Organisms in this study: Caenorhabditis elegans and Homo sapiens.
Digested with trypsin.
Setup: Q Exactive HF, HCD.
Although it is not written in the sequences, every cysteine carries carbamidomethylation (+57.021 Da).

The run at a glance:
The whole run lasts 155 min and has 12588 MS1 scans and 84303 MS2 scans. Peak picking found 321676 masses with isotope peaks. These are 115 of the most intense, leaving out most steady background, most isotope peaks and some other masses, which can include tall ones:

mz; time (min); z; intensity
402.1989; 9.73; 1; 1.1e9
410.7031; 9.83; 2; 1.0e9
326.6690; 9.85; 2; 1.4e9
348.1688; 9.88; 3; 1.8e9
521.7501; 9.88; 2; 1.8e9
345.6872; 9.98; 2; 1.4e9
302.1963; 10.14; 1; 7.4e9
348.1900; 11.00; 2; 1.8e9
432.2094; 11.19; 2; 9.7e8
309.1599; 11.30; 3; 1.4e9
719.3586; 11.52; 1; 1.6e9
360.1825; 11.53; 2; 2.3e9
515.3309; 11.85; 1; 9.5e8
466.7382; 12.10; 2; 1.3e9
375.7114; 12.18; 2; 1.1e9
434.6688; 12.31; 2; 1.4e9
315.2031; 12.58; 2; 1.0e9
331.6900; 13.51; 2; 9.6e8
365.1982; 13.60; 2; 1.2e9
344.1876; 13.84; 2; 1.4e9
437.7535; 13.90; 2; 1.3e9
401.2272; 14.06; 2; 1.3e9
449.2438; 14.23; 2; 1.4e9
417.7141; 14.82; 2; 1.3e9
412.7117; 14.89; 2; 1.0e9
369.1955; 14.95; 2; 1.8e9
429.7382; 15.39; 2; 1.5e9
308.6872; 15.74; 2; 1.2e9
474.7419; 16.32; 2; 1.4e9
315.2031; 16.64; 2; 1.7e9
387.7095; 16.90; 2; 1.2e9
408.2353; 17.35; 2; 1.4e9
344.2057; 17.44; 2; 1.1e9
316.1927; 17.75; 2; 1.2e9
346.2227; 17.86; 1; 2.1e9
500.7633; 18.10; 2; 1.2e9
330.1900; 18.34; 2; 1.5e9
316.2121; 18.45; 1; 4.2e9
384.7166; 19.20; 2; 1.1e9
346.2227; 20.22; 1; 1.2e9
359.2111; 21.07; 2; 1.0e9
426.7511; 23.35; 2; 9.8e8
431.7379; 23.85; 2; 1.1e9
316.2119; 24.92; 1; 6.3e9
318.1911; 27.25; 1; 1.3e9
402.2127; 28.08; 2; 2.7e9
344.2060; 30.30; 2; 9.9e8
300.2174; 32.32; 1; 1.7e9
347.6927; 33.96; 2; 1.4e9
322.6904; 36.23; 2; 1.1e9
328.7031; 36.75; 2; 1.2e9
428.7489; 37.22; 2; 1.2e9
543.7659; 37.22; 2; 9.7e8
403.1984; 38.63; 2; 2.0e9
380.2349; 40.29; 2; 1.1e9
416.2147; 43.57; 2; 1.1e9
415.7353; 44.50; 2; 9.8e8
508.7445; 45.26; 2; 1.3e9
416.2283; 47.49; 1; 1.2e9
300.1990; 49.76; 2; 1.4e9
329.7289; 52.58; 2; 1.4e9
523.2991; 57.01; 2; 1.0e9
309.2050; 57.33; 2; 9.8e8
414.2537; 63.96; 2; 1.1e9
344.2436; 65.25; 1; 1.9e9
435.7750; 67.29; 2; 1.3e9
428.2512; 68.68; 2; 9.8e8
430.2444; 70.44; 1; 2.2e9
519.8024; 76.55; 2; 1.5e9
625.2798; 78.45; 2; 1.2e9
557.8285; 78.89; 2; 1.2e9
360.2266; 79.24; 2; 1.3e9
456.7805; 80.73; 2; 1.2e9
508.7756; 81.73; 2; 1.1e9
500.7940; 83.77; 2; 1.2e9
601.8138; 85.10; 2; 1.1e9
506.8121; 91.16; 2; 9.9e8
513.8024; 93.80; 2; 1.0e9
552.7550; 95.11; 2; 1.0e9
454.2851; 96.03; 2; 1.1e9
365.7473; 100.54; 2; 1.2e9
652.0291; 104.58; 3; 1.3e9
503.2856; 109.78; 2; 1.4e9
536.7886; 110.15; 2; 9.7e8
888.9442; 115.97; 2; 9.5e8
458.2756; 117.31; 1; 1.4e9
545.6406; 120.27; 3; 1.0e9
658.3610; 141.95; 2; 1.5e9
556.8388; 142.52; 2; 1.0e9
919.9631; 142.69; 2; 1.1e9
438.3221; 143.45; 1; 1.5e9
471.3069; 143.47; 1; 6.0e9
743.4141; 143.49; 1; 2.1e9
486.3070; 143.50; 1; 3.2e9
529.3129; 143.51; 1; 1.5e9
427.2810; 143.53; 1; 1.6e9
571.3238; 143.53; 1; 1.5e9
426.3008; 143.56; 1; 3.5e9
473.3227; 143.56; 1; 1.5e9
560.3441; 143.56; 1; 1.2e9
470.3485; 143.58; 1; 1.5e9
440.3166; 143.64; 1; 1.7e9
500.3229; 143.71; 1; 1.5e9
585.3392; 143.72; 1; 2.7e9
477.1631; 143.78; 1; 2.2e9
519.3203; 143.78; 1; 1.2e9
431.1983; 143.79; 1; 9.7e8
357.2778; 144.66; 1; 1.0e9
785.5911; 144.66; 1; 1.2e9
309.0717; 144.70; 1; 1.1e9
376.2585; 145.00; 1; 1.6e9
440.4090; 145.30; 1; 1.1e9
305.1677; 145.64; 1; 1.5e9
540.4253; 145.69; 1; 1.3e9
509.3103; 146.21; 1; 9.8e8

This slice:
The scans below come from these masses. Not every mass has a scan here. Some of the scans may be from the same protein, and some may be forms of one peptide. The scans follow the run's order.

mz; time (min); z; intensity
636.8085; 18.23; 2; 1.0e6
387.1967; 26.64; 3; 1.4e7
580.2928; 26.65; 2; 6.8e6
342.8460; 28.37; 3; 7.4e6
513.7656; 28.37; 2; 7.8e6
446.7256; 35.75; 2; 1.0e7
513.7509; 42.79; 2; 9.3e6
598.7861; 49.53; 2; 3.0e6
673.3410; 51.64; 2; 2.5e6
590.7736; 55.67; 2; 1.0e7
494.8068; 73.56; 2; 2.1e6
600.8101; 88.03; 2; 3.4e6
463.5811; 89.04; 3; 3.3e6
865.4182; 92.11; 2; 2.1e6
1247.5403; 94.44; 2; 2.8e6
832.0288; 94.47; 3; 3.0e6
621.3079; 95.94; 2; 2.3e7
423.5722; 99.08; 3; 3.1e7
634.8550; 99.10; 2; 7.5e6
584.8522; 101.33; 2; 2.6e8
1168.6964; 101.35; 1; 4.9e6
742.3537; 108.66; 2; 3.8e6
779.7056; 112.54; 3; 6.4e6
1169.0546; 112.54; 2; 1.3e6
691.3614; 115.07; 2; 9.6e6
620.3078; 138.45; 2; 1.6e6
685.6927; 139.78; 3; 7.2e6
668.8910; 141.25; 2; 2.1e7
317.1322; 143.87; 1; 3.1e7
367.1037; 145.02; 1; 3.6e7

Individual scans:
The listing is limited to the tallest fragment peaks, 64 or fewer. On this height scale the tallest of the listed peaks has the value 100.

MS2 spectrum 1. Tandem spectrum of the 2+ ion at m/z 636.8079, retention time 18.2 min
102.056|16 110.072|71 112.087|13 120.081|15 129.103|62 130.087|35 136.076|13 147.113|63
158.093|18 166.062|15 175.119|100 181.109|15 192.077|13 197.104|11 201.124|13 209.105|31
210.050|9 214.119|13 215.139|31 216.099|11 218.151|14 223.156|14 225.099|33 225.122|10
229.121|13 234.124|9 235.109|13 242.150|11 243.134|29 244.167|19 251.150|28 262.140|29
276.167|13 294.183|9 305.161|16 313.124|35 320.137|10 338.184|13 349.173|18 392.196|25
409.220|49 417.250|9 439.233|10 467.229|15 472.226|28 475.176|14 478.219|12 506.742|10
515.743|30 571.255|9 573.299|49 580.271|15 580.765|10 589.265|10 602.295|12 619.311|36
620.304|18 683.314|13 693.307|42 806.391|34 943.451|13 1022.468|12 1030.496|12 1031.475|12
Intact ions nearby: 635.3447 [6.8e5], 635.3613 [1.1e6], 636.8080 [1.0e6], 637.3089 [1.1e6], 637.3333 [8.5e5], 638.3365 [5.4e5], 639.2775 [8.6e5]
Best match: LESHLSQESDK - near certain, 99%
Protein: ABC-type glutathione-S-conjugate transporter (mrp-2, Q20943)
Interpreted peaks: imm. E at 102.056 | imm. H at 110.072 | y1-H2O at 129.103 | y1-NH3 at 130.087 | y1 at 147.113 | a2 at 215.139 | b2-H2O at 225.122 | b2 at 243.134 | y2 at 262.140 | int SHL at 338.184 | y3 at 349.173 | a4 at 439.233 | b4 at 467.229 | y8^2+ at 472.226 | y4 at 478.219 | y9-H2O^2+ at 506.742 | y9^2+ at 515.743 | y10-H2O^2+ at 571.255 | y10^2+ at 580.271 | y6 at 693.307 | y7 at 806.391 | y8 at 943.451 | y9 at 1030.496

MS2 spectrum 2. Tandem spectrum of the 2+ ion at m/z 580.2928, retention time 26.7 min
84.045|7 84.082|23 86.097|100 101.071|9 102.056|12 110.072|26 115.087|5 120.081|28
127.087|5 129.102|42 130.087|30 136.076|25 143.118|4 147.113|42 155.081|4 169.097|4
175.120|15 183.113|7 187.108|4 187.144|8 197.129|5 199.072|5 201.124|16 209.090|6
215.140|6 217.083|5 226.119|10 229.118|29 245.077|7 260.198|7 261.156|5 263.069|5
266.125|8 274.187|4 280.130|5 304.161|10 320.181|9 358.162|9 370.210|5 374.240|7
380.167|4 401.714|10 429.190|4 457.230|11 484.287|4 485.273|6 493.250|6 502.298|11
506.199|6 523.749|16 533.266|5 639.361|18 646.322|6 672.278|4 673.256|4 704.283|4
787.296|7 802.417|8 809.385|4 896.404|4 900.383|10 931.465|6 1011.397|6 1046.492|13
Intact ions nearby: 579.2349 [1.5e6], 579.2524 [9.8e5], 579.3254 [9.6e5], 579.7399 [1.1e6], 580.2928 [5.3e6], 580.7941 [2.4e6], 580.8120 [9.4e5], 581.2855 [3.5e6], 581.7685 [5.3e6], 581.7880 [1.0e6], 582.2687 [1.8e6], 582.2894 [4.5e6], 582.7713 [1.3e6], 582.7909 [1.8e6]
Best match: IDEYHQNIK - near certain, 99%
Protein: ABC-type glutathione-S-conjugate transporter (mrp-2, Q20943)
Interpreted peaks: imm. E-H2O at 84.045 | imm. K-NH3 at 84.082 | imm. L/I at 86.097 | imm. Q at 101.071 | imm. E at 102.056 | imm. H at 110.072 | y1-H2O at 129.102 | y1-NH3 at 130.087 | imm. Y at 136.076 | y1 at 147.113 | a2 at 201.124 | int DE-CO at 217.083 | b2 at 229.118 | int DE at 245.077 | y2 at 260.198 | int HQ at 266.125 | y5^2+ at 320.181 | b3 at 358.162 | y3 at 374.240 | int HQN at 380.167 | y6^2+ at 401.714 | int YHQ at 429.190 | y7-H2O^2+ at 457.230 | y4-H2O at 484.287 | y4-NH3 at 485.273 | int HQNI at 493.250 | y4 at 502.298 | y8^2+ at 523.749 | y5 at 639.361 | y6 at 802.417 | b7 at 900.383 | y7 at 931.465 | y8 at 1046.492

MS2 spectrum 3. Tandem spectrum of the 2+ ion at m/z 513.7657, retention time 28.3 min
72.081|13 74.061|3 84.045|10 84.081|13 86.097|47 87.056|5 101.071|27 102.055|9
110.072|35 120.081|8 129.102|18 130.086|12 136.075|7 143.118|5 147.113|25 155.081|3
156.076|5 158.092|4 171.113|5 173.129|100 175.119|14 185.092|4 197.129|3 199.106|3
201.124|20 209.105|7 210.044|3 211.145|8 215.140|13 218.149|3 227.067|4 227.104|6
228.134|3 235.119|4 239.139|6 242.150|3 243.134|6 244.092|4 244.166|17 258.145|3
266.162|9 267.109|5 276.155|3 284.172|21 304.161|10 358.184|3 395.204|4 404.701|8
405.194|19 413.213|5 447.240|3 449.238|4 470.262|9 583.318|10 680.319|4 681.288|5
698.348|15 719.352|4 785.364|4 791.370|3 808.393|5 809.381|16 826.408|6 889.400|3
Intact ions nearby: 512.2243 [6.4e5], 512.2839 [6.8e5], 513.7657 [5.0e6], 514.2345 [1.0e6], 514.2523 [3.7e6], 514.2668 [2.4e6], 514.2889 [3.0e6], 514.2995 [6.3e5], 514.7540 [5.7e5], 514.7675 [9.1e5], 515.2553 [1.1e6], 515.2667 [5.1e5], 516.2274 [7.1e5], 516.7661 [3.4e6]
Best match: SLQDGLEHK - near certain, 99%
Protein: ABC-type glutathione-S-conjugate transporter (mrp-2, Q20943)
Interpreted peaks: imm. E-H2O at 84.045 | imm. K-NH3 at 84.081 | imm. L/I at 86.097 | imm. Q at 101.071 | imm. E at 102.055 | imm. H at 110.072 | y1-H2O at 129.102 | y1-NH3 at 130.086 | int GL-CO at 143.118 | y1 at 147.113 | int GL at 171.113 | a2 at 173.129 | b2 at 201.124 | int LE-CO at 215.140 | int LQ at 242.150 | int LE at 243.134 | int QD at 244.092 | y2-H2O at 266.162 | int EH at 267.109 | y2 at 284.172 | y3-H2O at 395.204 | y7-H2O^2+ at 404.701 | y7-NH3^2+ at 405.194 | y3 at 413.213 | y5 at 583.318 | y6 at 698.348 | y7-H2O at 808.393 | y7-NH3 at 809.381 | y7 at 826.408

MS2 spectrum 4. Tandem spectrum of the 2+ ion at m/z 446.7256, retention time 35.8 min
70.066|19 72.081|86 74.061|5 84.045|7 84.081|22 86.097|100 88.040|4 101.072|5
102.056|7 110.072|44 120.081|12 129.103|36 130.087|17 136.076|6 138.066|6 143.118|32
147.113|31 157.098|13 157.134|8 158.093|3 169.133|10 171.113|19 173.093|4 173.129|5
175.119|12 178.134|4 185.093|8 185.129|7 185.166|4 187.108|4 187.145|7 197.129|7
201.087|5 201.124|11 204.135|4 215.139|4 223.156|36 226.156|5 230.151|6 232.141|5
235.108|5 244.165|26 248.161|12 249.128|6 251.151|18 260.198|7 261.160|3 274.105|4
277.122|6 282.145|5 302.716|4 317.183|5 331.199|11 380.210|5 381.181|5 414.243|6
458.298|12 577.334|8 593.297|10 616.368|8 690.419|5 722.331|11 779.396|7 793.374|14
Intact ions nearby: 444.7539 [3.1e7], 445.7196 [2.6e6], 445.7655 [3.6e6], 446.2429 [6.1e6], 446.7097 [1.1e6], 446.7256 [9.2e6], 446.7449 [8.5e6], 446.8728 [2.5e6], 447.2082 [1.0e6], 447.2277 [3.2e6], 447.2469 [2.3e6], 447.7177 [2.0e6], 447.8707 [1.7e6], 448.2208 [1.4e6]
Best match: VAEFDSPK - near certain, 99%
Protein: ABC-type glutathione-S-conjugate transporter (mrp-2, Q20943)
Interpreted peaks: imm. P at 70.066 | imm. V at 72.081 | imm. E-H2O at 84.045 | imm. K-NH3 at 84.081 | imm. D at 88.040 | imm. E at 102.056 | imm. F at 120.081 | y1-H2O at 129.103 | y1-NH3 at 130.087 | a2 at 143.118 | y1 at 147.113 | b2 at 171.113 | y2-H2O at 226.156 | y2 at 244.165 | b3-H2O at 282.145 | y3 at 331.199 | y5 at 593.297 | y6 at 722.331 | y7 at 793.374

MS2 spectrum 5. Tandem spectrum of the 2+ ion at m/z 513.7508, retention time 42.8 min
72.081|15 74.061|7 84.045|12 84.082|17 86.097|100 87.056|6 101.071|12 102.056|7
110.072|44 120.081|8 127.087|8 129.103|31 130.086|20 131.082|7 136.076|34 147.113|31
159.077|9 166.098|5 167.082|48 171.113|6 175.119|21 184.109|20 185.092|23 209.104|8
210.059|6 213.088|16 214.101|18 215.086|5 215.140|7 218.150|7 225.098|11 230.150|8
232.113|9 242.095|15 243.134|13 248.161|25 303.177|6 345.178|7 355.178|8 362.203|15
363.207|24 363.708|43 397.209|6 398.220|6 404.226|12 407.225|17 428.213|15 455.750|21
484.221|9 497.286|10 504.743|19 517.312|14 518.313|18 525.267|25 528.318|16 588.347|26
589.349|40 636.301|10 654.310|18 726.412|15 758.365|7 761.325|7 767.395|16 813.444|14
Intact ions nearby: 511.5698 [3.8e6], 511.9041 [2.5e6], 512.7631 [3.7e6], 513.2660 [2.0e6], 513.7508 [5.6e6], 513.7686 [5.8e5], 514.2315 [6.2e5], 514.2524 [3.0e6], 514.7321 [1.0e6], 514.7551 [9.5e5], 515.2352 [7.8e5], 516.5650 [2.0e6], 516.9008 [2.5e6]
Best match: QMLEYNTK - near certain, 99%
Protein: Succinate--CoA ligase [ADP/GDP-forming] subunit alpha, mitochondrial (sucl-1, P53596)
Interpreted peaks: imm. T at 74.061 | imm. E-H2O at 84.045 | imm. K-NH3 at 84.082 | imm. L/I at 86.097 | imm. N at 87.056 | a1 at 101.071 | imm. E at 102.056 | y1-H2O at 129.103 | y1-NH3 at 130.086 | imm. Y at 136.076 | y1 at 147.113 | y2-H2O at 230.150 | a2 at 232.113 | b2-H2O at 242.095 | y2 at 248.161 | y3-NH3 at 345.178 | b3-H2O at 355.178 | y3 at 362.203 | b4-H2O at 484.221 | precursor-H2O^2+ at 504.743 | y4 at 525.267 | y5-H2O at 636.301 | y5 at 654.310 | b6-H2O at 761.325 | y6 at 767.395

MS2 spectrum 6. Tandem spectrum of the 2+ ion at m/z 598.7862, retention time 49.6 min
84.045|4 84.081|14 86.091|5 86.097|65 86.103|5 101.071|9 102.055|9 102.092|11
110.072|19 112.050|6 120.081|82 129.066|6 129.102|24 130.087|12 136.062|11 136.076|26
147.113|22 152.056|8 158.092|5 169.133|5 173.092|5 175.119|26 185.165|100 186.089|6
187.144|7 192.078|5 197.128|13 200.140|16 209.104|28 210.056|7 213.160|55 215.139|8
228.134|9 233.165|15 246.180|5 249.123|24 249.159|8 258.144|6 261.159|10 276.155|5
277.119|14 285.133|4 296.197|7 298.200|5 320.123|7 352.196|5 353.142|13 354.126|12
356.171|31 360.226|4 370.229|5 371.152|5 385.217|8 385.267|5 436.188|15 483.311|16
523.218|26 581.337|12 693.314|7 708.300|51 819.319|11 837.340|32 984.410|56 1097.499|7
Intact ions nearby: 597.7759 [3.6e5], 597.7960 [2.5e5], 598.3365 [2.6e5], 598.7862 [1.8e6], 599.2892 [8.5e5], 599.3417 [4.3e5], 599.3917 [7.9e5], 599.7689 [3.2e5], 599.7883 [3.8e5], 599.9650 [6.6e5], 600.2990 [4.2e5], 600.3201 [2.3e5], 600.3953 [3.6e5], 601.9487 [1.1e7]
Best match: VLFEGQSCEK - near certain, 99%
Protein: Phosphotransferase (hxk-3, Q9N4A5)
Interpreted peaks: imm. E-H2O at 84.045 | imm. K-NH3 at 84.081 | imm. L/I at 86.097 | imm. Q at 101.071 | imm. E at 102.055 | imm. F at 120.081 | y1-H2O at 129.102 | y1-NH3 at 130.087 | y1 at 147.113 | int GQ-CO at 158.092 | a2 at 185.165 | int GQ at 186.089 | b2 at 213.160 | int LF-CO at 233.165 | int FE-CO at 249.123 | y2-H2O at 258.144 | int LF at 261.159 | y2 at 276.155 | int FE at 277.119 | b3 at 360.226 | y3 at 436.188 | y4 at 523.218 | y6 at 708.300 | y7 at 837.340 | y8 at 984.410 | y9 at 1097.499

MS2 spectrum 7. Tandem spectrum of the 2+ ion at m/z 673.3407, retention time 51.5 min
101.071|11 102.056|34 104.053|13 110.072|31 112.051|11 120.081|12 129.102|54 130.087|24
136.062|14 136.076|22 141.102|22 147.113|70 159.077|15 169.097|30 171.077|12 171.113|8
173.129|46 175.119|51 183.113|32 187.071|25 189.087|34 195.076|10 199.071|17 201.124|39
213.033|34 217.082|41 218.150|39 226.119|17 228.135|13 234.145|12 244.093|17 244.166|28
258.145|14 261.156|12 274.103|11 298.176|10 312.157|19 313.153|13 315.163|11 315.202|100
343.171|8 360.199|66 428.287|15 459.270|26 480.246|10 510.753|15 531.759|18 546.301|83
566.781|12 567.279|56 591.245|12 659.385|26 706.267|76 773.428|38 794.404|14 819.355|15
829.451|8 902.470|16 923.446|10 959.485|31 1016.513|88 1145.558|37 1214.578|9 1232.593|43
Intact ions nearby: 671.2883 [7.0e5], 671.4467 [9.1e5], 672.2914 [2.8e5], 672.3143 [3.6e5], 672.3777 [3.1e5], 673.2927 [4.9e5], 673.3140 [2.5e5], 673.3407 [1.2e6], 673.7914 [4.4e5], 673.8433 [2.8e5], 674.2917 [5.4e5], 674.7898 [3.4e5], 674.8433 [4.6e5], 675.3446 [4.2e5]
Best match: ISEGGENLSVGQR - near certain, 99%
Protein: ABC-type glutathione-S-conjugate transporter (mrp-2, Q20943)
Interpreted peaks: imm. Q at 101.071 | imm. E at 102.056 | a2 at 173.129 | y1 at 175.119 | b2-H2O at 183.113 | b2 at 201.124 | int EGG at 244.093 | int SEG at 274.103 | b3-H2O at 312.157 | y3-NH3 at 343.171 | y3 at 360.199 | y4 at 459.270 | y9^2+ at 480.246 | y5 at 546.301 | y6 at 659.385 | y7 at 773.428 | y8 at 902.470 | y9 at 959.485 | y10 at 1016.513 | y11 at 1145.558 | y12-H2O at 1214.578 | y12 at 1232.593

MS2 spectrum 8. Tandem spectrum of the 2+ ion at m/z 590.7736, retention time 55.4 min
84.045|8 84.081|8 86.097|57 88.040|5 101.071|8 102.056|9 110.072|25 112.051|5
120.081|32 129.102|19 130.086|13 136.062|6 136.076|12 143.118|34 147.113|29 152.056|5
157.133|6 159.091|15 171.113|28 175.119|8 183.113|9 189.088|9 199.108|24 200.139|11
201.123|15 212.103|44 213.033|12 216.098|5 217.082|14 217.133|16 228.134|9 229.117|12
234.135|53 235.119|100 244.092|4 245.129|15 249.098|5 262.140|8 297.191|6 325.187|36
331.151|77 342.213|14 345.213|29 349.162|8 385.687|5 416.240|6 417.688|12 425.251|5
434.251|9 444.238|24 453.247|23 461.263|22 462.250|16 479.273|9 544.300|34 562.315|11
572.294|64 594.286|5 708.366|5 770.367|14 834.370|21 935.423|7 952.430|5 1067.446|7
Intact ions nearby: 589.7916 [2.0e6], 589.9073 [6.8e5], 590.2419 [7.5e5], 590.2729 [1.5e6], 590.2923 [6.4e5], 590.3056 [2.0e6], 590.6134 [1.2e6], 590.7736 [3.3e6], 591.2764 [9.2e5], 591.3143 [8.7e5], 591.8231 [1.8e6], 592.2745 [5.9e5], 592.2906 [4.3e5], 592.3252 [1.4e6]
Best match: LDEDESFPTK - near certain, 99%
Protein: Phosphotransferase (hxk-3, Q9N4A5)
Interpreted peaks: imm. E-H2O at 84.045 | imm. K-NH3 at 84.081 | imm. L/I at 86.097 | imm. D at 88.040 | imm. E at 102.056 | imm. F at 120.081 | y1-H2O at 129.102 | y1-NH3 at 130.086 | y1 at 147.113 | a2 at 201.123 | b2 at 229.117 | y3 at 345.213 | y6 at 708.366 | y8 at 952.430 | y9 at 1067.446

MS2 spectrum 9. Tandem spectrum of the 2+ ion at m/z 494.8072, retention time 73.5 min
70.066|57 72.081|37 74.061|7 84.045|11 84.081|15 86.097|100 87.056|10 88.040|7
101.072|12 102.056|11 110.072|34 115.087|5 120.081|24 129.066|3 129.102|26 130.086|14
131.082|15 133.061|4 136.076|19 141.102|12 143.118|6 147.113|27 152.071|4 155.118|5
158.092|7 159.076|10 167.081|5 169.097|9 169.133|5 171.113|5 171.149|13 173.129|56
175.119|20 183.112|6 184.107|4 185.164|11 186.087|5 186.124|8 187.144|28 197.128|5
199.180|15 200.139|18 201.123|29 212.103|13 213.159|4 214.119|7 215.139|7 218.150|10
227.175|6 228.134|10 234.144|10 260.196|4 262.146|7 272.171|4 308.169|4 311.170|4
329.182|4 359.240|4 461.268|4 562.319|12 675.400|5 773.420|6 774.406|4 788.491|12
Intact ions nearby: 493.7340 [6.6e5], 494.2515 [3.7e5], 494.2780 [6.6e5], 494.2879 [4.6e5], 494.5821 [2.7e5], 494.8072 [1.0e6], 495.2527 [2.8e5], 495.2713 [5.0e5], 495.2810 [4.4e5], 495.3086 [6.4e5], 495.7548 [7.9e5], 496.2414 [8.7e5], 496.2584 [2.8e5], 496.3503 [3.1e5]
Best match: TVLITGGISK - near certain, 99%
Protein: NAD(P)-binding domain-containing protein (rml-5, Q95XM5)
Interpreted peaks: imm. V at 72.081 | a1 at 74.061 | imm. K-NH3 at 84.081 | imm. L/I at 86.097 | y1-H2O at 129.102 | y1-NH3 at 130.086 | y1 at 147.113 | a2 at 173.129 | b2-H2O at 183.112 | b2 at 201.123 | int GGI at 228.134 | y2 at 234.144 | int ITGG at 329.182 | y5 at 461.268 | y6 at 562.319 | y7 at 675.400 | y8 at 788.491

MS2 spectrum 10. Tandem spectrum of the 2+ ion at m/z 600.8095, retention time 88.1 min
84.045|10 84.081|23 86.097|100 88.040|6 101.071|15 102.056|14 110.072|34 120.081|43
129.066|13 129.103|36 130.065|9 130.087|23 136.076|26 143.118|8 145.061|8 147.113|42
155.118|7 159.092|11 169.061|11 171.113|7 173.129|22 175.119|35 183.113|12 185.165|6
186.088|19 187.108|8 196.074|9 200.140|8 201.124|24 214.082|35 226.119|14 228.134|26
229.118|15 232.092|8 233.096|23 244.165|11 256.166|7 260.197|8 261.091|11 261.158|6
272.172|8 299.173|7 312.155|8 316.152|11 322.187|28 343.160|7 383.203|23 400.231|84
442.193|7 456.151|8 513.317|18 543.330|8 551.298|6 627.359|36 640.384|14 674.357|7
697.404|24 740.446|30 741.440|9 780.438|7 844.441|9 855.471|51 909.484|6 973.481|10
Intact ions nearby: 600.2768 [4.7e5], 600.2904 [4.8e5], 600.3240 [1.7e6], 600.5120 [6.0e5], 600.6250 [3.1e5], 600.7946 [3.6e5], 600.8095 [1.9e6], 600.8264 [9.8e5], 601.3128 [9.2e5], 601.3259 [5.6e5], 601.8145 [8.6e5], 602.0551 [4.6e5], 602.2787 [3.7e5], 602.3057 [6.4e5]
Best match: GAVEM[+15.9949]GPPWIK - near certain, 99%
Protein: Amino acid transporter transmembrane domain-containing protein (slc-36.1, O45936)
Interpreted peaks: imm. E-H2O at 84.045 | imm. K-NH3 at 84.081 | imm. L/I at 86.097 | a2 at 101.071 | imm. E at 102.056 | b2 at 129.066 | y1-H2O at 129.103 | y1-NH3 at 130.087 | y1 at 147.113 | imm. W at 159.092 | a3 at 200.140 | b3 at 228.134 | y2 at 260.197 | y4 at 543.330 | y5 at 640.384 | y6 at 697.404 | y7-CH4SO at 780.438 | y7 at 844.441 | y8-CH4SO at 909.484 | y8 at 973.481
Apparently also in the isolation window: GSSLDLNIPQR (2+, m/z 600.32): b2 at 145.061 | y1 at 175.119 | b3 at 232.092 | y3 at 400.231 | y4 at 513.317 | y5 at 627.359 | y6 at 740.446 | y7 at 855.471

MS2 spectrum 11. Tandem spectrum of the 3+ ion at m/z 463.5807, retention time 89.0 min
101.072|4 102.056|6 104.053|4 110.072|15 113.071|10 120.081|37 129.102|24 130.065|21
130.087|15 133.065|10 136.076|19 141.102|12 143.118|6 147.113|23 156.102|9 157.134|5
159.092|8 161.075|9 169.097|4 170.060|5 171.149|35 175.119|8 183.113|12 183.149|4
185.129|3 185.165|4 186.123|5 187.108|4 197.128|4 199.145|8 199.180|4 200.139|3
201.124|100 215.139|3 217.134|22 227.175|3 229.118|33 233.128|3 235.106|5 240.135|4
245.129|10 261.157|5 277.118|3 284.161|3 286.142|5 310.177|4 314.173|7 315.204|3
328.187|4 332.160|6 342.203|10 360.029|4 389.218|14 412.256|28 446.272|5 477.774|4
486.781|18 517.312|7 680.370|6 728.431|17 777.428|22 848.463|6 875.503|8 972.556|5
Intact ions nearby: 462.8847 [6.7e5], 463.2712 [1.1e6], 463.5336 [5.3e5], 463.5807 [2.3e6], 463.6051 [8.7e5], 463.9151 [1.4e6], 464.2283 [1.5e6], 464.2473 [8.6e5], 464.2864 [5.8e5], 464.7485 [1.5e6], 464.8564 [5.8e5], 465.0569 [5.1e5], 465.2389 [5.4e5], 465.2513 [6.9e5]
Best match: DIGMPFSTKPPAK - near certain, 99%
Protein: HTH cro/C1-type domain-containing protein (mbf-1, Q9XTV4)
Interpreted peaks: imm. M at 104.053 | imm. F at 120.081 | y1-H2O at 129.102 | y1-NH3 at 130.087 | int PA-CO at 141.102 | y1 at 147.113 | int PA at 169.097 | y2-H2O at 200.139 | a2 at 201.124 | int PF-CO at 217.134 | b2 at 229.118 | int PF at 245.129 | b3 at 286.142 | y3 at 315.204 | int PFS at 332.160 | y4 at 412.256 | y9-H2O^2+ at 477.774 | y9^2+ at 486.781 | y7 at 728.431 | y8 at 875.503 | y9 at 972.556

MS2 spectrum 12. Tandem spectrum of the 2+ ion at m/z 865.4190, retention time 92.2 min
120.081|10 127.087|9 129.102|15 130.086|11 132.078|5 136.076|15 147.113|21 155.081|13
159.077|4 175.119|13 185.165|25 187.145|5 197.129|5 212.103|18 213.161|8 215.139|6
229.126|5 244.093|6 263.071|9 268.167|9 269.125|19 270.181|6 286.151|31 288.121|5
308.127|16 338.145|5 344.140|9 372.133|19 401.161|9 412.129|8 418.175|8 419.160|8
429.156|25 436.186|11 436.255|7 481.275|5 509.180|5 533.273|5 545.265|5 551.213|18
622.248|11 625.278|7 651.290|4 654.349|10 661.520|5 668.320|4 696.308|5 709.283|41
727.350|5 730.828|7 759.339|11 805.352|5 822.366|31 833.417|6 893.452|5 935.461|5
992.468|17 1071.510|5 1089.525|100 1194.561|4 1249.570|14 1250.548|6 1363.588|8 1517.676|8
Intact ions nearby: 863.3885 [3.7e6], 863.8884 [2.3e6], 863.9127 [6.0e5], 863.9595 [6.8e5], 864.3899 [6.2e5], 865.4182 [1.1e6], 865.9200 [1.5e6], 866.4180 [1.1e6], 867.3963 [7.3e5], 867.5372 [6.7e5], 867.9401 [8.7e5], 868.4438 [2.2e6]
Best match: LVGPNCPGIISADQ[+0.9840]CK - near certain, 99%
Protein: Succinate--CoA ligase [ADP/GDP-forming] subunit alpha, mitochondrial (sucl-1, P53596)
Interpreted peaks: int GP-CO at 127.087 | y1-H2O at 129.102 | y1-NH3 at 130.086 | y1 at 147.113 | int GP at 155.081 | int SA at 159.077 | a2 at 185.165 | int PN at 212.103 | b2 at 213.161 | int PGI at 268.167 | int GPN at 269.125 | b3 at 270.181 | int PNC at 372.133 | y3-H2O at 418.175 | y3-NH3 at 419.160 | int GPNC at 429.156 | y3 at 436.186 | b5 at 481.275 | y10^2+ at 545.265 | y4 at 551.213 | y5 at 622.248 | y11^2+ at 625.278 | y6 at 709.283 | y13^2+ at 730.828 | y14^2+ at 759.339 | y7 at 822.366 | y8 at 935.461 | y9 at 992.468 | y10-H2O at 1071.510 | y10 at 1089.525 | y11 at 1249.570 | y12 at 1363.588 | y14 at 1517.676

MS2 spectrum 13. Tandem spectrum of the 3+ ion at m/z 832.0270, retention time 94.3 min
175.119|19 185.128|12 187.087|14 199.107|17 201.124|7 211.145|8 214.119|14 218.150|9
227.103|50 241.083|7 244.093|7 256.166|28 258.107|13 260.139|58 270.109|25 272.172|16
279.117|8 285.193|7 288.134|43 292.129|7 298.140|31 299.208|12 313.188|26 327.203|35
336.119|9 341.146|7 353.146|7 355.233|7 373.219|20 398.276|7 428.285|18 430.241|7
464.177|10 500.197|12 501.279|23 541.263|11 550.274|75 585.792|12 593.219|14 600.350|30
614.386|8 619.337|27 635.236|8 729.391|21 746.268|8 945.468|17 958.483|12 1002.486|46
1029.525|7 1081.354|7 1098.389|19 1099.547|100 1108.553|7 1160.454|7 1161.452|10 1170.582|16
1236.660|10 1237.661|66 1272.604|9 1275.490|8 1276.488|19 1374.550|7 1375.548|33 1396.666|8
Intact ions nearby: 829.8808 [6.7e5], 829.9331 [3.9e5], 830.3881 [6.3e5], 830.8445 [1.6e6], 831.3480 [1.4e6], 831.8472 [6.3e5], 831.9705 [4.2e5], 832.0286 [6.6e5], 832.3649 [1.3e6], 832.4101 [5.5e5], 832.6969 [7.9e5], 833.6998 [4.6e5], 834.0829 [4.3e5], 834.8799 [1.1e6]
Best match: DGYQEFDNEPEAPGDTEVQTPR - near certain, 99%
Protein: Amino acid transporter transmembrane domain-containing protein (slc-36.1, O45936)
Interpreted peaks: y1 at 175.119 | int PGD at 270.109 | y2 at 272.172 | int PEA at 298.140 | b3 at 336.119 | int NEP at 341.146 | y3 at 373.219 | b4 at 464.177 | int PGDTE at 500.197 | y4 at 501.279 | y10-H2O^2+ at 541.263 | y10^2+ at 550.274 | y11^2+ at 585.792 | b5 at 593.219 | y5 at 600.350 | y6 at 729.391 | y8 at 945.468 | y9 at 1002.486 | y10 at 1099.547 | y11 at 1170.582 | y13 at 1396.666

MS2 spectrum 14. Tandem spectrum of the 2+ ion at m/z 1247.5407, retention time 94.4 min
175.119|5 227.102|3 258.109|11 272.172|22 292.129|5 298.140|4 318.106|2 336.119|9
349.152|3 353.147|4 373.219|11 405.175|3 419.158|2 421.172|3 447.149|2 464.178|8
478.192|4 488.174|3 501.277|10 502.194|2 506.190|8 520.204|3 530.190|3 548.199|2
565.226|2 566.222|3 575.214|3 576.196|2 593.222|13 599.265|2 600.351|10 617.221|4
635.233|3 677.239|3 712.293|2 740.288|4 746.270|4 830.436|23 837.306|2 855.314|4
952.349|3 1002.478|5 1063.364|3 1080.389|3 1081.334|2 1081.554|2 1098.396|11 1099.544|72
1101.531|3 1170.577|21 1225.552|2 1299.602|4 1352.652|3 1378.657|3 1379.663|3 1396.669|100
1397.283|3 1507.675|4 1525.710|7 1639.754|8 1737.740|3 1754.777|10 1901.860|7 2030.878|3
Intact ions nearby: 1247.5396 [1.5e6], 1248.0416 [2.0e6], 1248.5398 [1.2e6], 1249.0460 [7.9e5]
The same neutral mass as scan 13, at another charge and at about the same time. Shared peaks include that scan's y2, y3, y4, y5, y9, y10, y11 and y13.
Best match: DGYQEFDNEPEAPGDTEVQTPR - near certain, 99%
Protein: Amino acid transporter transmembrane domain-containing protein (slc-36.1, O45936)
Interpreted peaks: y1 at 175.119 | int EP at 227.102 | int QE at 258.109 | y2 at 272.172 | int YQ at 292.129 | int PEA at 298.140 | b3-H2O at 318.106 | b3 at 336.119 | int GYQ at 349.152 | y3 at 373.219 | int QEF at 405.175 | int YQE at 421.172 | b4-NH3 at 447.149 | b4 at 464.178 | int GYQE at 478.192 | y4 at 501.277 | int EFDN at 506.190 | int QEFD at 520.204 | a5 at 565.226 | b5-H2O at 575.214 | b5-NH3 at 576.196 | b5 at 593.222 | int PGDTEV at 599.265 | y5 at 600.351 | a6 at 712.293 | b6 at 740.288 | y7 at 830.436 | b7-H2O at 837.306 | b7 at 855.314 | y9 at 1002.478 | b9-H2O at 1080.389 | b9 at 1098.396 | y10 at 1099.544 | y11 at 1170.577 | y12 at 1299.602 | y13-H2O at 1378.657 | y13-H2O M+1 at 1379.663 | y13 at 1396.669 | y14 at 1525.710 | y15 at 1639.754 | y16-NH3 at 1737.740 | y16 at 1754.777 | y17 at 1901.860 | y18 at 2030.878

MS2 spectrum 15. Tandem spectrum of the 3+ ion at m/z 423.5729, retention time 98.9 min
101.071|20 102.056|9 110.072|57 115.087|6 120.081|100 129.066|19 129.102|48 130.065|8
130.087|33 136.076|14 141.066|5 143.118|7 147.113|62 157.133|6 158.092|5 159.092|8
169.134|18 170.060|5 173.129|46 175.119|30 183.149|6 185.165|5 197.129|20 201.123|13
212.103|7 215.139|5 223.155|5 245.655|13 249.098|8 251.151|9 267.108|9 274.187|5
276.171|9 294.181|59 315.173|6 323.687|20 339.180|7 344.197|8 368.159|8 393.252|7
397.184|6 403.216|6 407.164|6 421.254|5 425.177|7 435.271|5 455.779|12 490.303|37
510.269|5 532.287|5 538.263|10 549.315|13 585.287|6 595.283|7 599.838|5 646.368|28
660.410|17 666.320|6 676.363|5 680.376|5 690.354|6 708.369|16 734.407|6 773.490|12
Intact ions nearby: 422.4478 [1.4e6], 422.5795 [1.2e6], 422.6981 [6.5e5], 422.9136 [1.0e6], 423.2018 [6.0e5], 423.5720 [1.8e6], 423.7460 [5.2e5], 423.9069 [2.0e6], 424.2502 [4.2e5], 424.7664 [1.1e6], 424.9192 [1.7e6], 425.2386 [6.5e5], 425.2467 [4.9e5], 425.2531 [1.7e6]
Best match: AGTEHLGLPVFK - near certain, 99%
Protein: Succinate--CoA ligase [ADP/GDP-forming] subunit alpha, mitochondrial (sucl-1, P53596)
Interpreted peaks: a2 at 101.071 | imm. E at 102.056 | imm. H at 110.072 | imm. F at 120.081 | b2 at 129.066 | y1-H2O at 129.102 | y1-NH3 at 130.087 | y1 at 147.113 | y3^2+ at 197.129 | b3-H2O at 212.103 | int HL-CO at 223.155 | y4^2+ at 245.655 | int EH-H2O at 249.098 | int HL at 251.151 | int EH at 267.108 | y2-H2O at 276.171 | y2 at 294.181 | int PVF at 344.197 | int TEH at 368.159 | y3 at 393.252 | int HLGL at 421.254 | int GTEH at 425.177 | y8^2+ at 455.779 | y4 at 490.303 | y6 at 660.410 | b7 at 666.320 | y7 at 773.490

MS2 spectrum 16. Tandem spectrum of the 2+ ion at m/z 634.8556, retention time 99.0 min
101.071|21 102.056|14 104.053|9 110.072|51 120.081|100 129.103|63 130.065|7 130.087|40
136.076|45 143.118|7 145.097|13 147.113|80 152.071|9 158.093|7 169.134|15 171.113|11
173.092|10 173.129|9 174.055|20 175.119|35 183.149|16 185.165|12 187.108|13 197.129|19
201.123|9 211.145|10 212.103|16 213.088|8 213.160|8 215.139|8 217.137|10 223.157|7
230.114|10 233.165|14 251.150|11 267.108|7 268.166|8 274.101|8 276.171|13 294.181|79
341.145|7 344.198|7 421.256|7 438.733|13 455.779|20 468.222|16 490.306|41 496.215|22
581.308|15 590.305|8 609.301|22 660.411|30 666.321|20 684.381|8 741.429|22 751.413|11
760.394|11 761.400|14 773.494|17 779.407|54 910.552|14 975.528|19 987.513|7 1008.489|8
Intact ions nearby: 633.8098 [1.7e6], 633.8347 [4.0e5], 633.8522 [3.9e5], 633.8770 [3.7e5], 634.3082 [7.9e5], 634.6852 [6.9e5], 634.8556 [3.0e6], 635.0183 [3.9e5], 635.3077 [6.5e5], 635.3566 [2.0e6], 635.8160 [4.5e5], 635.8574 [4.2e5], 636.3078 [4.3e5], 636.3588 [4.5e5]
The same neutral mass as scan 15, in a different charge state and at about the same time. The peaks in common include scan 15's b7, y1, y2, y4, y6, y7 and y8^2+.
Best match: AGTEHLGLPVFK - near certain, 99%
Protein: Succinate--CoA ligase [ADP/GDP-forming] subunit alpha, mitochondrial (sucl-1, P53596)
Interpreted peaks: a2 at 101.071 | imm. E at 102.056 | imm. H at 110.072 | imm. F at 120.081 | y1-H2O at 129.103 | y1-NH3 at 130.087 | int LG-CO at 143.118 | y1 at 147.113 | int PV-CO at 169.134 | int LG at 171.113 | int LP-CO at 183.149 | int PV at 197.129 | int LP at 211.145 | b3-H2O at 212.103 | int HL-CO at 223.157 | b3 at 230.114 | int HL at 251.150 | int EH at 267.108 | int GLP at 268.166 | y2-H2O at 276.171 | y2 at 294.181 | b4-H2O at 341.145 | int PVF at 344.198 | int HLGL at 421.256 | b9^2+ at 438.733 | y8^2+ at 455.779 | a5 at 468.222 | y4 at 490.306 | b5 at 496.215 | a6 at 581.308 | b6 at 609.301 | y6 at 660.411 | b7 at 666.321 | a8 at 751.413 | b8-H2O at 761.400 | y7 at 773.494 | b8 at 779.407 | y8 at 910.552 | b10 at 975.528

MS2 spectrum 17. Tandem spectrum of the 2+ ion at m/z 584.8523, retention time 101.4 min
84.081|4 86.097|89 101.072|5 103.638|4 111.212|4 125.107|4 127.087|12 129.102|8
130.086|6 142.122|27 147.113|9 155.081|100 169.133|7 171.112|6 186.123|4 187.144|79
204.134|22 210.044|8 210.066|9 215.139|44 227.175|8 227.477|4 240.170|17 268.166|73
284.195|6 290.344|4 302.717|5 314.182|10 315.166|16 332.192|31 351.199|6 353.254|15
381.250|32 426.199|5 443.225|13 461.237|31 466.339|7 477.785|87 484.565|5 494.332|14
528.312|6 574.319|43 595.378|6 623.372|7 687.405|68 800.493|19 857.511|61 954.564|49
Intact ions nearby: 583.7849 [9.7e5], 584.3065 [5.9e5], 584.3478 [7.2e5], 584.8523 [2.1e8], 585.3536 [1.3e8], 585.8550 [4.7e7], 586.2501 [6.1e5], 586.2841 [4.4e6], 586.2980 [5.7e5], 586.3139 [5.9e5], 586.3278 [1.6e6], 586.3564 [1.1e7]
Best match: ITPGILLEQGK - near certain, 99%
Protein: Probable citrate synthase, mitochondrial (cts-1, P34575)
Interpreted peaks: imm. K-NH3 at 84.081 | imm. L/I at 86.097 | imm. Q at 101.072 | int PG-CO at 127.087 | y1-H2O at 129.102 | y1-NH3 at 130.086 | y1 at 147.113 | int PG at 155.081 | int GI at 171.112 | y2-H2O at 186.123 | a2 at 187.144 | y2 at 204.134 | b2 at 215.139 | int IL at 227.175 | int PGI at 268.166 | a3 at 284.195 | y3-H2O at 314.182 | y3-NH3 at 315.166 | y3 at 332.192 | b4-H2O at 351.199 | int PGIL at 381.250 | y4-H2O at 443.225 | y4 at 461.237 | y9^2+ at 477.785 | int PGILL at 494.332 | y10^2+ at 528.312 | y5 at 574.319 | b6 at 595.378 | y6 at 687.405 | y7 at 800.493 | y8 at 857.511 | y9 at 954.564

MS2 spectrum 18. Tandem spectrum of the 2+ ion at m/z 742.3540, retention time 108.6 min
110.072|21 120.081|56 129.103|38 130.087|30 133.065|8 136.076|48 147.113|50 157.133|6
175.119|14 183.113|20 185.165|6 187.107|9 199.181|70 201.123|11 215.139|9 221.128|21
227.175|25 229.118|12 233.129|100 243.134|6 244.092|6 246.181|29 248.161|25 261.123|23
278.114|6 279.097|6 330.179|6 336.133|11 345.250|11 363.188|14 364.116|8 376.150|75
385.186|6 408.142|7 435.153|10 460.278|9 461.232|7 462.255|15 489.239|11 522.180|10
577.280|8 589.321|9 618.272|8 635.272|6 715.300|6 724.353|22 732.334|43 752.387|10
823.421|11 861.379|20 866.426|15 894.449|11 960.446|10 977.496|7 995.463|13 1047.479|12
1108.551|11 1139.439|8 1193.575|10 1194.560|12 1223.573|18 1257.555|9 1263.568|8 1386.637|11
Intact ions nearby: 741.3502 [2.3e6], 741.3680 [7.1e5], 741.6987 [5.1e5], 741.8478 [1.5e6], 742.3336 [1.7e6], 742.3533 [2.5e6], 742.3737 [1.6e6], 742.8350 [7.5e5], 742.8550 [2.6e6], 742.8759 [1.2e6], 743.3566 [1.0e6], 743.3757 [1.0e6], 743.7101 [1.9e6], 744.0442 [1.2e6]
Best match: PYDLENYEDVVK - near certain, 99%
Protein: ABC-type glutathione-S-conjugate transporter (mrp-2, Q20943)
Interpreted peaks: y1-H2O at 129.103 | y1-NH3 at 130.087 | imm. Y at 136.076 | y1 at 147.113 | int DL-CO at 201.123 | int LE-CO at 215.139 | int DL at 229.118 | a2 at 233.129 | int LE at 243.134 | int EN at 244.092 | y2 at 246.181 | b2 at 261.123 | int NY at 278.114 | int YD at 279.097 | y3 at 345.250 | b3 at 376.150 | int YED at 408.142 | y4 at 460.278 | b4 at 489.239 | int NYED at 522.180 | y5 at 589.321 | b5 at 618.272 | b6-NH3 at 715.300 | b6 at 732.334 | y6 at 752.387 | y7 at 866.426 | y8 at 995.463 | y9 at 1108.551 | b9 at 1139.439 | y10 at 1223.573 | y11 at 1386.637

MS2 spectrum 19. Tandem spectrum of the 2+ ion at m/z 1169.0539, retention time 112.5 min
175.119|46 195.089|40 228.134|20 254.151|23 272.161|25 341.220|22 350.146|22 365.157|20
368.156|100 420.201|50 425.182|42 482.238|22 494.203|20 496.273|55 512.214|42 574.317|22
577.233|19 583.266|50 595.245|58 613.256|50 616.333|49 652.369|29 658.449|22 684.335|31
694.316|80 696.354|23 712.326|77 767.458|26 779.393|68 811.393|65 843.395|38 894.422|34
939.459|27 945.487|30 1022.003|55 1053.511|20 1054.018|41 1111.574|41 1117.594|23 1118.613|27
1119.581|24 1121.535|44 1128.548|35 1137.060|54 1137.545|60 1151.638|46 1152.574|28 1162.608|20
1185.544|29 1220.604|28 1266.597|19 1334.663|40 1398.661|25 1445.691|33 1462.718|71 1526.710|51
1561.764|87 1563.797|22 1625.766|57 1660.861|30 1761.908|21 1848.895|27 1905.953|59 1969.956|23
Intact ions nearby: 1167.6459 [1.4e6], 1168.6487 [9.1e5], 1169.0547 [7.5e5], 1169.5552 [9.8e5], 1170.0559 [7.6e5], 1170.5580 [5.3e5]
Best match: TEHGSTVVQNVNIDM[+15.9949]IYGGMR - near certain, 99%
Protein: Probable citrate synthase, mitochondrial (cts-1, P34575)
Interpreted peaks: y1 at 175.119 | int HG at 195.089 | int VQ at 228.134 | b3-H2O at 350.146 | b3 at 368.156 | y4 at 420.201 | b4 at 425.182 | b5-H2O at 494.203 | b5 at 512.214 | y5 at 583.266 | b6-H2O at 595.245 | b6 at 613.256 | a7 at 684.335 | b7-H2O at 694.316 | y6 at 696.354 | b7 at 712.326 | y7-CH4SO at 779.393 | b8 at 811.393 | y7 at 843.395 | y8-CH4SO at 894.422 | b9 at 939.459 | b10 at 1053.511 | y19^2+ at 1054.018 | precursor-CH4SO^2+ at 1137.060 | b11 at 1152.574 | y10 at 1185.544 | b12 at 1266.597 | y12-CH4SO at 1334.663 | y12 at 1398.661 | y13-CH4SO at 1462.718 | y13 at 1526.710 | y14 at 1625.766 | y15-CH4SO at 1660.861 | y16-CH4SO at 1761.908 | y18-CH4SO at 1905.953 | y18 at 1969.956

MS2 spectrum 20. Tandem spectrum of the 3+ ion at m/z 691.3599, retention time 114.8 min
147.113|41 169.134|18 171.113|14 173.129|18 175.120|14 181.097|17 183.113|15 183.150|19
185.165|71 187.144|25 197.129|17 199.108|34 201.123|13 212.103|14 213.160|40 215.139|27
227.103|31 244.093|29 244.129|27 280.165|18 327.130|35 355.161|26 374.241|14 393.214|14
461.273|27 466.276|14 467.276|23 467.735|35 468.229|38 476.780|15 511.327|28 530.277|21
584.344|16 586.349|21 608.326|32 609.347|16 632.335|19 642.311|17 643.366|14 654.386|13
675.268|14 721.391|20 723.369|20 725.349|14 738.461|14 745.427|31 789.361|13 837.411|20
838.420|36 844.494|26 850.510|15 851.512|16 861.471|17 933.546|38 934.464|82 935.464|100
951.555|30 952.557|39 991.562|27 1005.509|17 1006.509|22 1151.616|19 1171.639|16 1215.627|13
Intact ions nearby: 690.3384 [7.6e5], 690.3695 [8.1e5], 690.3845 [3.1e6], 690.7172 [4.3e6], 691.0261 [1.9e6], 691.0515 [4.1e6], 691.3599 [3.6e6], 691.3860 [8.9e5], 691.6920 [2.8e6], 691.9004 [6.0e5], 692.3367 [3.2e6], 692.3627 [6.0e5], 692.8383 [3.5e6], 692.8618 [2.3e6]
Best match: LPTENSLTPEQAFIHM[+15.9949]VK picked at isotope +1 - likely, 80%
Protein: Amino acid transporter transmembrane domain-containing protein (slc-36.1, O45936), if the peptide is right
Interpreted peaks: y1 at 147.113 | a2 at 183.150 | y3 at 393.214 | y4-CH4SO at 466.276 | y4 at 530.277 | b6 at 642.311 | y5 at 643.366 | b8-H2O at 838.420 | y7 at 861.471 | y10 at 1215.627

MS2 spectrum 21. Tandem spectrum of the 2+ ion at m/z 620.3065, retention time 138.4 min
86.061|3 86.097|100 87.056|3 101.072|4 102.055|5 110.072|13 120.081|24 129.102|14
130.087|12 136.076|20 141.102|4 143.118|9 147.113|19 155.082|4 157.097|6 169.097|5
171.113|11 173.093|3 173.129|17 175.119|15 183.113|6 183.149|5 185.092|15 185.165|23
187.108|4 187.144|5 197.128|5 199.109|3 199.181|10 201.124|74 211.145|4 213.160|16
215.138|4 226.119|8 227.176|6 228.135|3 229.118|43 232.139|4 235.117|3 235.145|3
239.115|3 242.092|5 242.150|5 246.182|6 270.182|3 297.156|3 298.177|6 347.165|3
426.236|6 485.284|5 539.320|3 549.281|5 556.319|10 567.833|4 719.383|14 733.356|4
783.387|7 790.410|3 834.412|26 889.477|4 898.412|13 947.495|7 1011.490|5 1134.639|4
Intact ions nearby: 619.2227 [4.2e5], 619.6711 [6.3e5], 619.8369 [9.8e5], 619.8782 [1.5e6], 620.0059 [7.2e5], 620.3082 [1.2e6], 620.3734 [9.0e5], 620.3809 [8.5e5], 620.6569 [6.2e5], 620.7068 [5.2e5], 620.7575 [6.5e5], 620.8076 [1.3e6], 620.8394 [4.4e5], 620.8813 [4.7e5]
Best match: DLIDYANIM[+15.9949]R - near certain, 99%
Protein: Amino acid transporter transmembrane domain-containing protein (slc-36.1, O45936)
Interpreted peaks: imm. L/I at 86.097 | imm. N at 87.056 | imm. Y at 136.076 | y1 at 175.119 | int LI-CO at 199.181 | a2 at 201.124 | int LI at 227.176 | int NI at 228.135 | b2 at 229.118 | y4-CH4SO at 485.284 | y4 at 549.281 | y5-CH4SO at 556.319 | y6-CH4SO at 719.383 | y6 at 783.387 | y7-CH4SO at 834.412 | y7 at 898.412 | y8-CH4SO at 947.495 | y8 at 1011.490

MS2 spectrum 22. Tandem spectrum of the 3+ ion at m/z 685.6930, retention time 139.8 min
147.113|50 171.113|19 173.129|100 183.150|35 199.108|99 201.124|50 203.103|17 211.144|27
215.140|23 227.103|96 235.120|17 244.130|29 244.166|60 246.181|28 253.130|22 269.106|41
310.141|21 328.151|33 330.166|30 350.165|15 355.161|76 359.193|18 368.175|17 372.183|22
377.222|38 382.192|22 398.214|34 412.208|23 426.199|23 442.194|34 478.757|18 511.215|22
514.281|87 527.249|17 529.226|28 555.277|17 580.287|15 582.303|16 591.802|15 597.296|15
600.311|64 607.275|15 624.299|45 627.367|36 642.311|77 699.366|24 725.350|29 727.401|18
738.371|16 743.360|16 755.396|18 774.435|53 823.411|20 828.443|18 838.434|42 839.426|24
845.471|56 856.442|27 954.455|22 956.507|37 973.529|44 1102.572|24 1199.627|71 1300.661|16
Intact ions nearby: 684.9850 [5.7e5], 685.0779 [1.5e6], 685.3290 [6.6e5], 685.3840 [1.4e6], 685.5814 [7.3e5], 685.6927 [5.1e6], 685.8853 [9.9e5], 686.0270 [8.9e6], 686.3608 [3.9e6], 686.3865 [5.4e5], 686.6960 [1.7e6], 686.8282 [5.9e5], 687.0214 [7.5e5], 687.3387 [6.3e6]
Best match: LPTENSLTPEQAFIHMVK - near certain, 98%
Protein: Amino acid transporter transmembrane domain-containing protein (slc-36.1, O45936)
Interpreted peaks: y1 at 147.113 | int PT-CO at 171.113 | int SL-CO at 173.129 | a2 at 183.150 | int PT at 199.108 | int SL at 201.124 | b2 at 211.144 | int LT at 215.140 | int PE at 227.103 | y2 at 246.181 | int HM at 269.106 | int PTE-H2O at 310.141 | int PTE at 328.151 | int PEQ at 355.161 | int HMV at 368.175 | y3 at 377.222 | int IHM at 382.192 | int PEQA at 426.199 | int PTEN at 442.194 | y8-NH3^2+ at 478.757 | y4 at 514.281 | int PTENS at 529.226 | b5 at 555.277 | y10-NH3^2+ at 591.802 | y10^2+ at 600.311 | b6-H2O at 624.299 | y5 at 627.367 | b6 at 642.311 | a7 at 727.401 | b7-NH3 at 738.371 | b7 at 755.396 | y6 at 774.435 | y7-NH3 at 828.443 | b8-H2O at 838.434 | y7 at 845.471 | b8 at 856.442 | y8-NH3 at 956.507 | y8 at 973.529 | y9 at 1102.572 | y10 at 1199.627 | y11 at 1300.661

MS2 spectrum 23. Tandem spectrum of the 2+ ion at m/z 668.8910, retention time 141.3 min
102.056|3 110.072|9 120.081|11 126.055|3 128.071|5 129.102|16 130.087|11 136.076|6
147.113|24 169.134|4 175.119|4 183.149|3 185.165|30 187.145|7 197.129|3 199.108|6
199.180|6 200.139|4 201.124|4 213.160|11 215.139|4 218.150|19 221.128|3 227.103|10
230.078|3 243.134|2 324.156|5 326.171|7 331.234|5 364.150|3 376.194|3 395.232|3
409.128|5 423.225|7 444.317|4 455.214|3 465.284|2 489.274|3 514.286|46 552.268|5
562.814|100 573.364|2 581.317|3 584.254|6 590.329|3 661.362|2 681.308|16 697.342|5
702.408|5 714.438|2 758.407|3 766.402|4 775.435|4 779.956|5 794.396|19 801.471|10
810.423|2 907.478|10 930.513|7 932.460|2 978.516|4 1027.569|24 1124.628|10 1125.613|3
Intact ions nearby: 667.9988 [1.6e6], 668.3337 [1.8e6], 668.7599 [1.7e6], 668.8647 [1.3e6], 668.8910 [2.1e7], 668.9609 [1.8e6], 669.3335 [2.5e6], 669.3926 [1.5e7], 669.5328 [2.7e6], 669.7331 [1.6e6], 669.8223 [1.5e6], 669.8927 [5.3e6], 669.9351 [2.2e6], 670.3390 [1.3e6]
Best match: VLPPEVEEILAK - near certain, 99%
Protein: Phosphotransferase (hxk-3, Q9N4A5)
Interpreted peaks: imm. E at 102.056 | y1-H2O at 129.102 | y1-NH3 at 130.087 | y1 at 147.113 | a2 at 185.165 | int PE-CO at 199.108 | y2-H2O at 200.139 | y2-NH3 at 201.124 | b2 at 213.160 | int EI-CO at 215.139 | y2 at 218.150 | int PE at 227.103 | int EI at 243.134 | int PPE at 324.156 | int PEV at 326.171 | y3 at 331.234 | int PPEV at 423.225 | y4 at 444.317 | int PEVE at 455.214 | y9^2+ at 514.286 | int PPEVE at 552.268 | y10^2+ at 562.814 | y5 at 573.364 | int PEVEE at 584.254 | int PPEVEE at 681.308 | int PEVEEI at 697.342 | y6 at 702.408 | y7 at 801.471 | y8 at 930.513 | y9 at 1027.569 | y10 at 1124.628

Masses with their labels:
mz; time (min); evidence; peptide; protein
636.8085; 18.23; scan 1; LESHLSQESDK; mrp-2
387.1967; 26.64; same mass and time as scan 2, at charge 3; IDEYHQNIK; mrp-2
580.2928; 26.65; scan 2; IDEYHQNIK; mrp-2
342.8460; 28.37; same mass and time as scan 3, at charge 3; SLQDGLEHK; mrp-2
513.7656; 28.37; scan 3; SLQDGLEHK; mrp-2
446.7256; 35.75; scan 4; VAEFDSPK; mrp-2
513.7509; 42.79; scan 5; QMLEYNTK; sucl-1
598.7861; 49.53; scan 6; VLFEGQSCEK; hxk-3
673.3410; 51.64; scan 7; ISEGGENLSVGQR; mrp-2
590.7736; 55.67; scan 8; LDEDESFPTK; hxk-3
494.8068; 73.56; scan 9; TVLITGGISK; rml-5
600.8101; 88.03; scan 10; GAVEM[+15.9949]GPPWIK; slc-36.1
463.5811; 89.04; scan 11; DIGMPFSTKPPAK; mbf-1
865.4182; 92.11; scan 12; LVGPNCPGIISADQ[+0.9840]CK; sucl-1
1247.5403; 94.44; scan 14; DGYQEFDNEPEAPGDTEVQTPR; slc-36.1
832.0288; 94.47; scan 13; DGYQEFDNEPEAPGDTEVQTPR; slc-36.1
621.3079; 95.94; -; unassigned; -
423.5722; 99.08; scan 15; AGTEHLGLPVFK; sucl-1
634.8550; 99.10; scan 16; AGTEHLGLPVFK; sucl-1
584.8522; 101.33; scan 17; ITPGILLEQGK; cts-1
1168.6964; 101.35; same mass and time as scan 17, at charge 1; ITPGILLEQGK; cts-1
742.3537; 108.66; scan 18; PYDLENYEDVVK; mrp-2
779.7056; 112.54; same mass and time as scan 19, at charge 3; TEHGSTVVQNVNIDM[+15.9949]IYGGMR; cts-1
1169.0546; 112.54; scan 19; TEHGSTVVQNVNIDM[+15.9949]IYGGMR; cts-1
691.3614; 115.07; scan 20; LPTENSLTPEQAFIHM[+15.9949]VK picked at isotope +1 (uncertain); slc-36.1, if the peptide is right
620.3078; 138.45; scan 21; DLIDYANIM[+15.9949]R; slc-36.1
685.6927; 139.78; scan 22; LPTENSLTPEQAFIHMVK; slc-36.1
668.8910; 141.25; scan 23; VLPPEVEEILAK; hxk-3
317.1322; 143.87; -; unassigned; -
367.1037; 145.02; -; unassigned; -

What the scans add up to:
- Scans 1, 2, 3, 4, 7 and 18: 6 peptides of ABC-type glutathione-S-conjugate transporter (mrp-2, Q20943). These scans cover residues 264-272, 701-712, 879-889, 1407-1428 and 1498-1505 of its 1525 residues.
- Scans 5, 12, 15 and 16: 3 peptides of Succinate--CoA ligase [ADP/GDP-forming] subunit alpha, mitochondrial (sucl-1, P53596). These scans cover residues 52-59, 69-80 and 145-160 of its 322 residues.
- Scans 6, 8 and 23: 3 peptides of Phosphotransferase (hxk-3, Q9N4A5). These scans cover residues 3-14 and 307-326 of its 451 residues.
- Scans 10, 13, 14, 21 and 22: 4 peptides of Amino acid transporter transmembrane domain-containing protein (slc-36.1, O45936). These scans cover residues 7-28, 43-60 and 114-134 of its 455 residues. Scan 20 may belong here too.
- Scans 17 and 19: 2 peptides of Probable citrate synthase, mitochondrial (cts-1, P34575). These scans cover residues 55-75 and 385-395 of its 468 residues.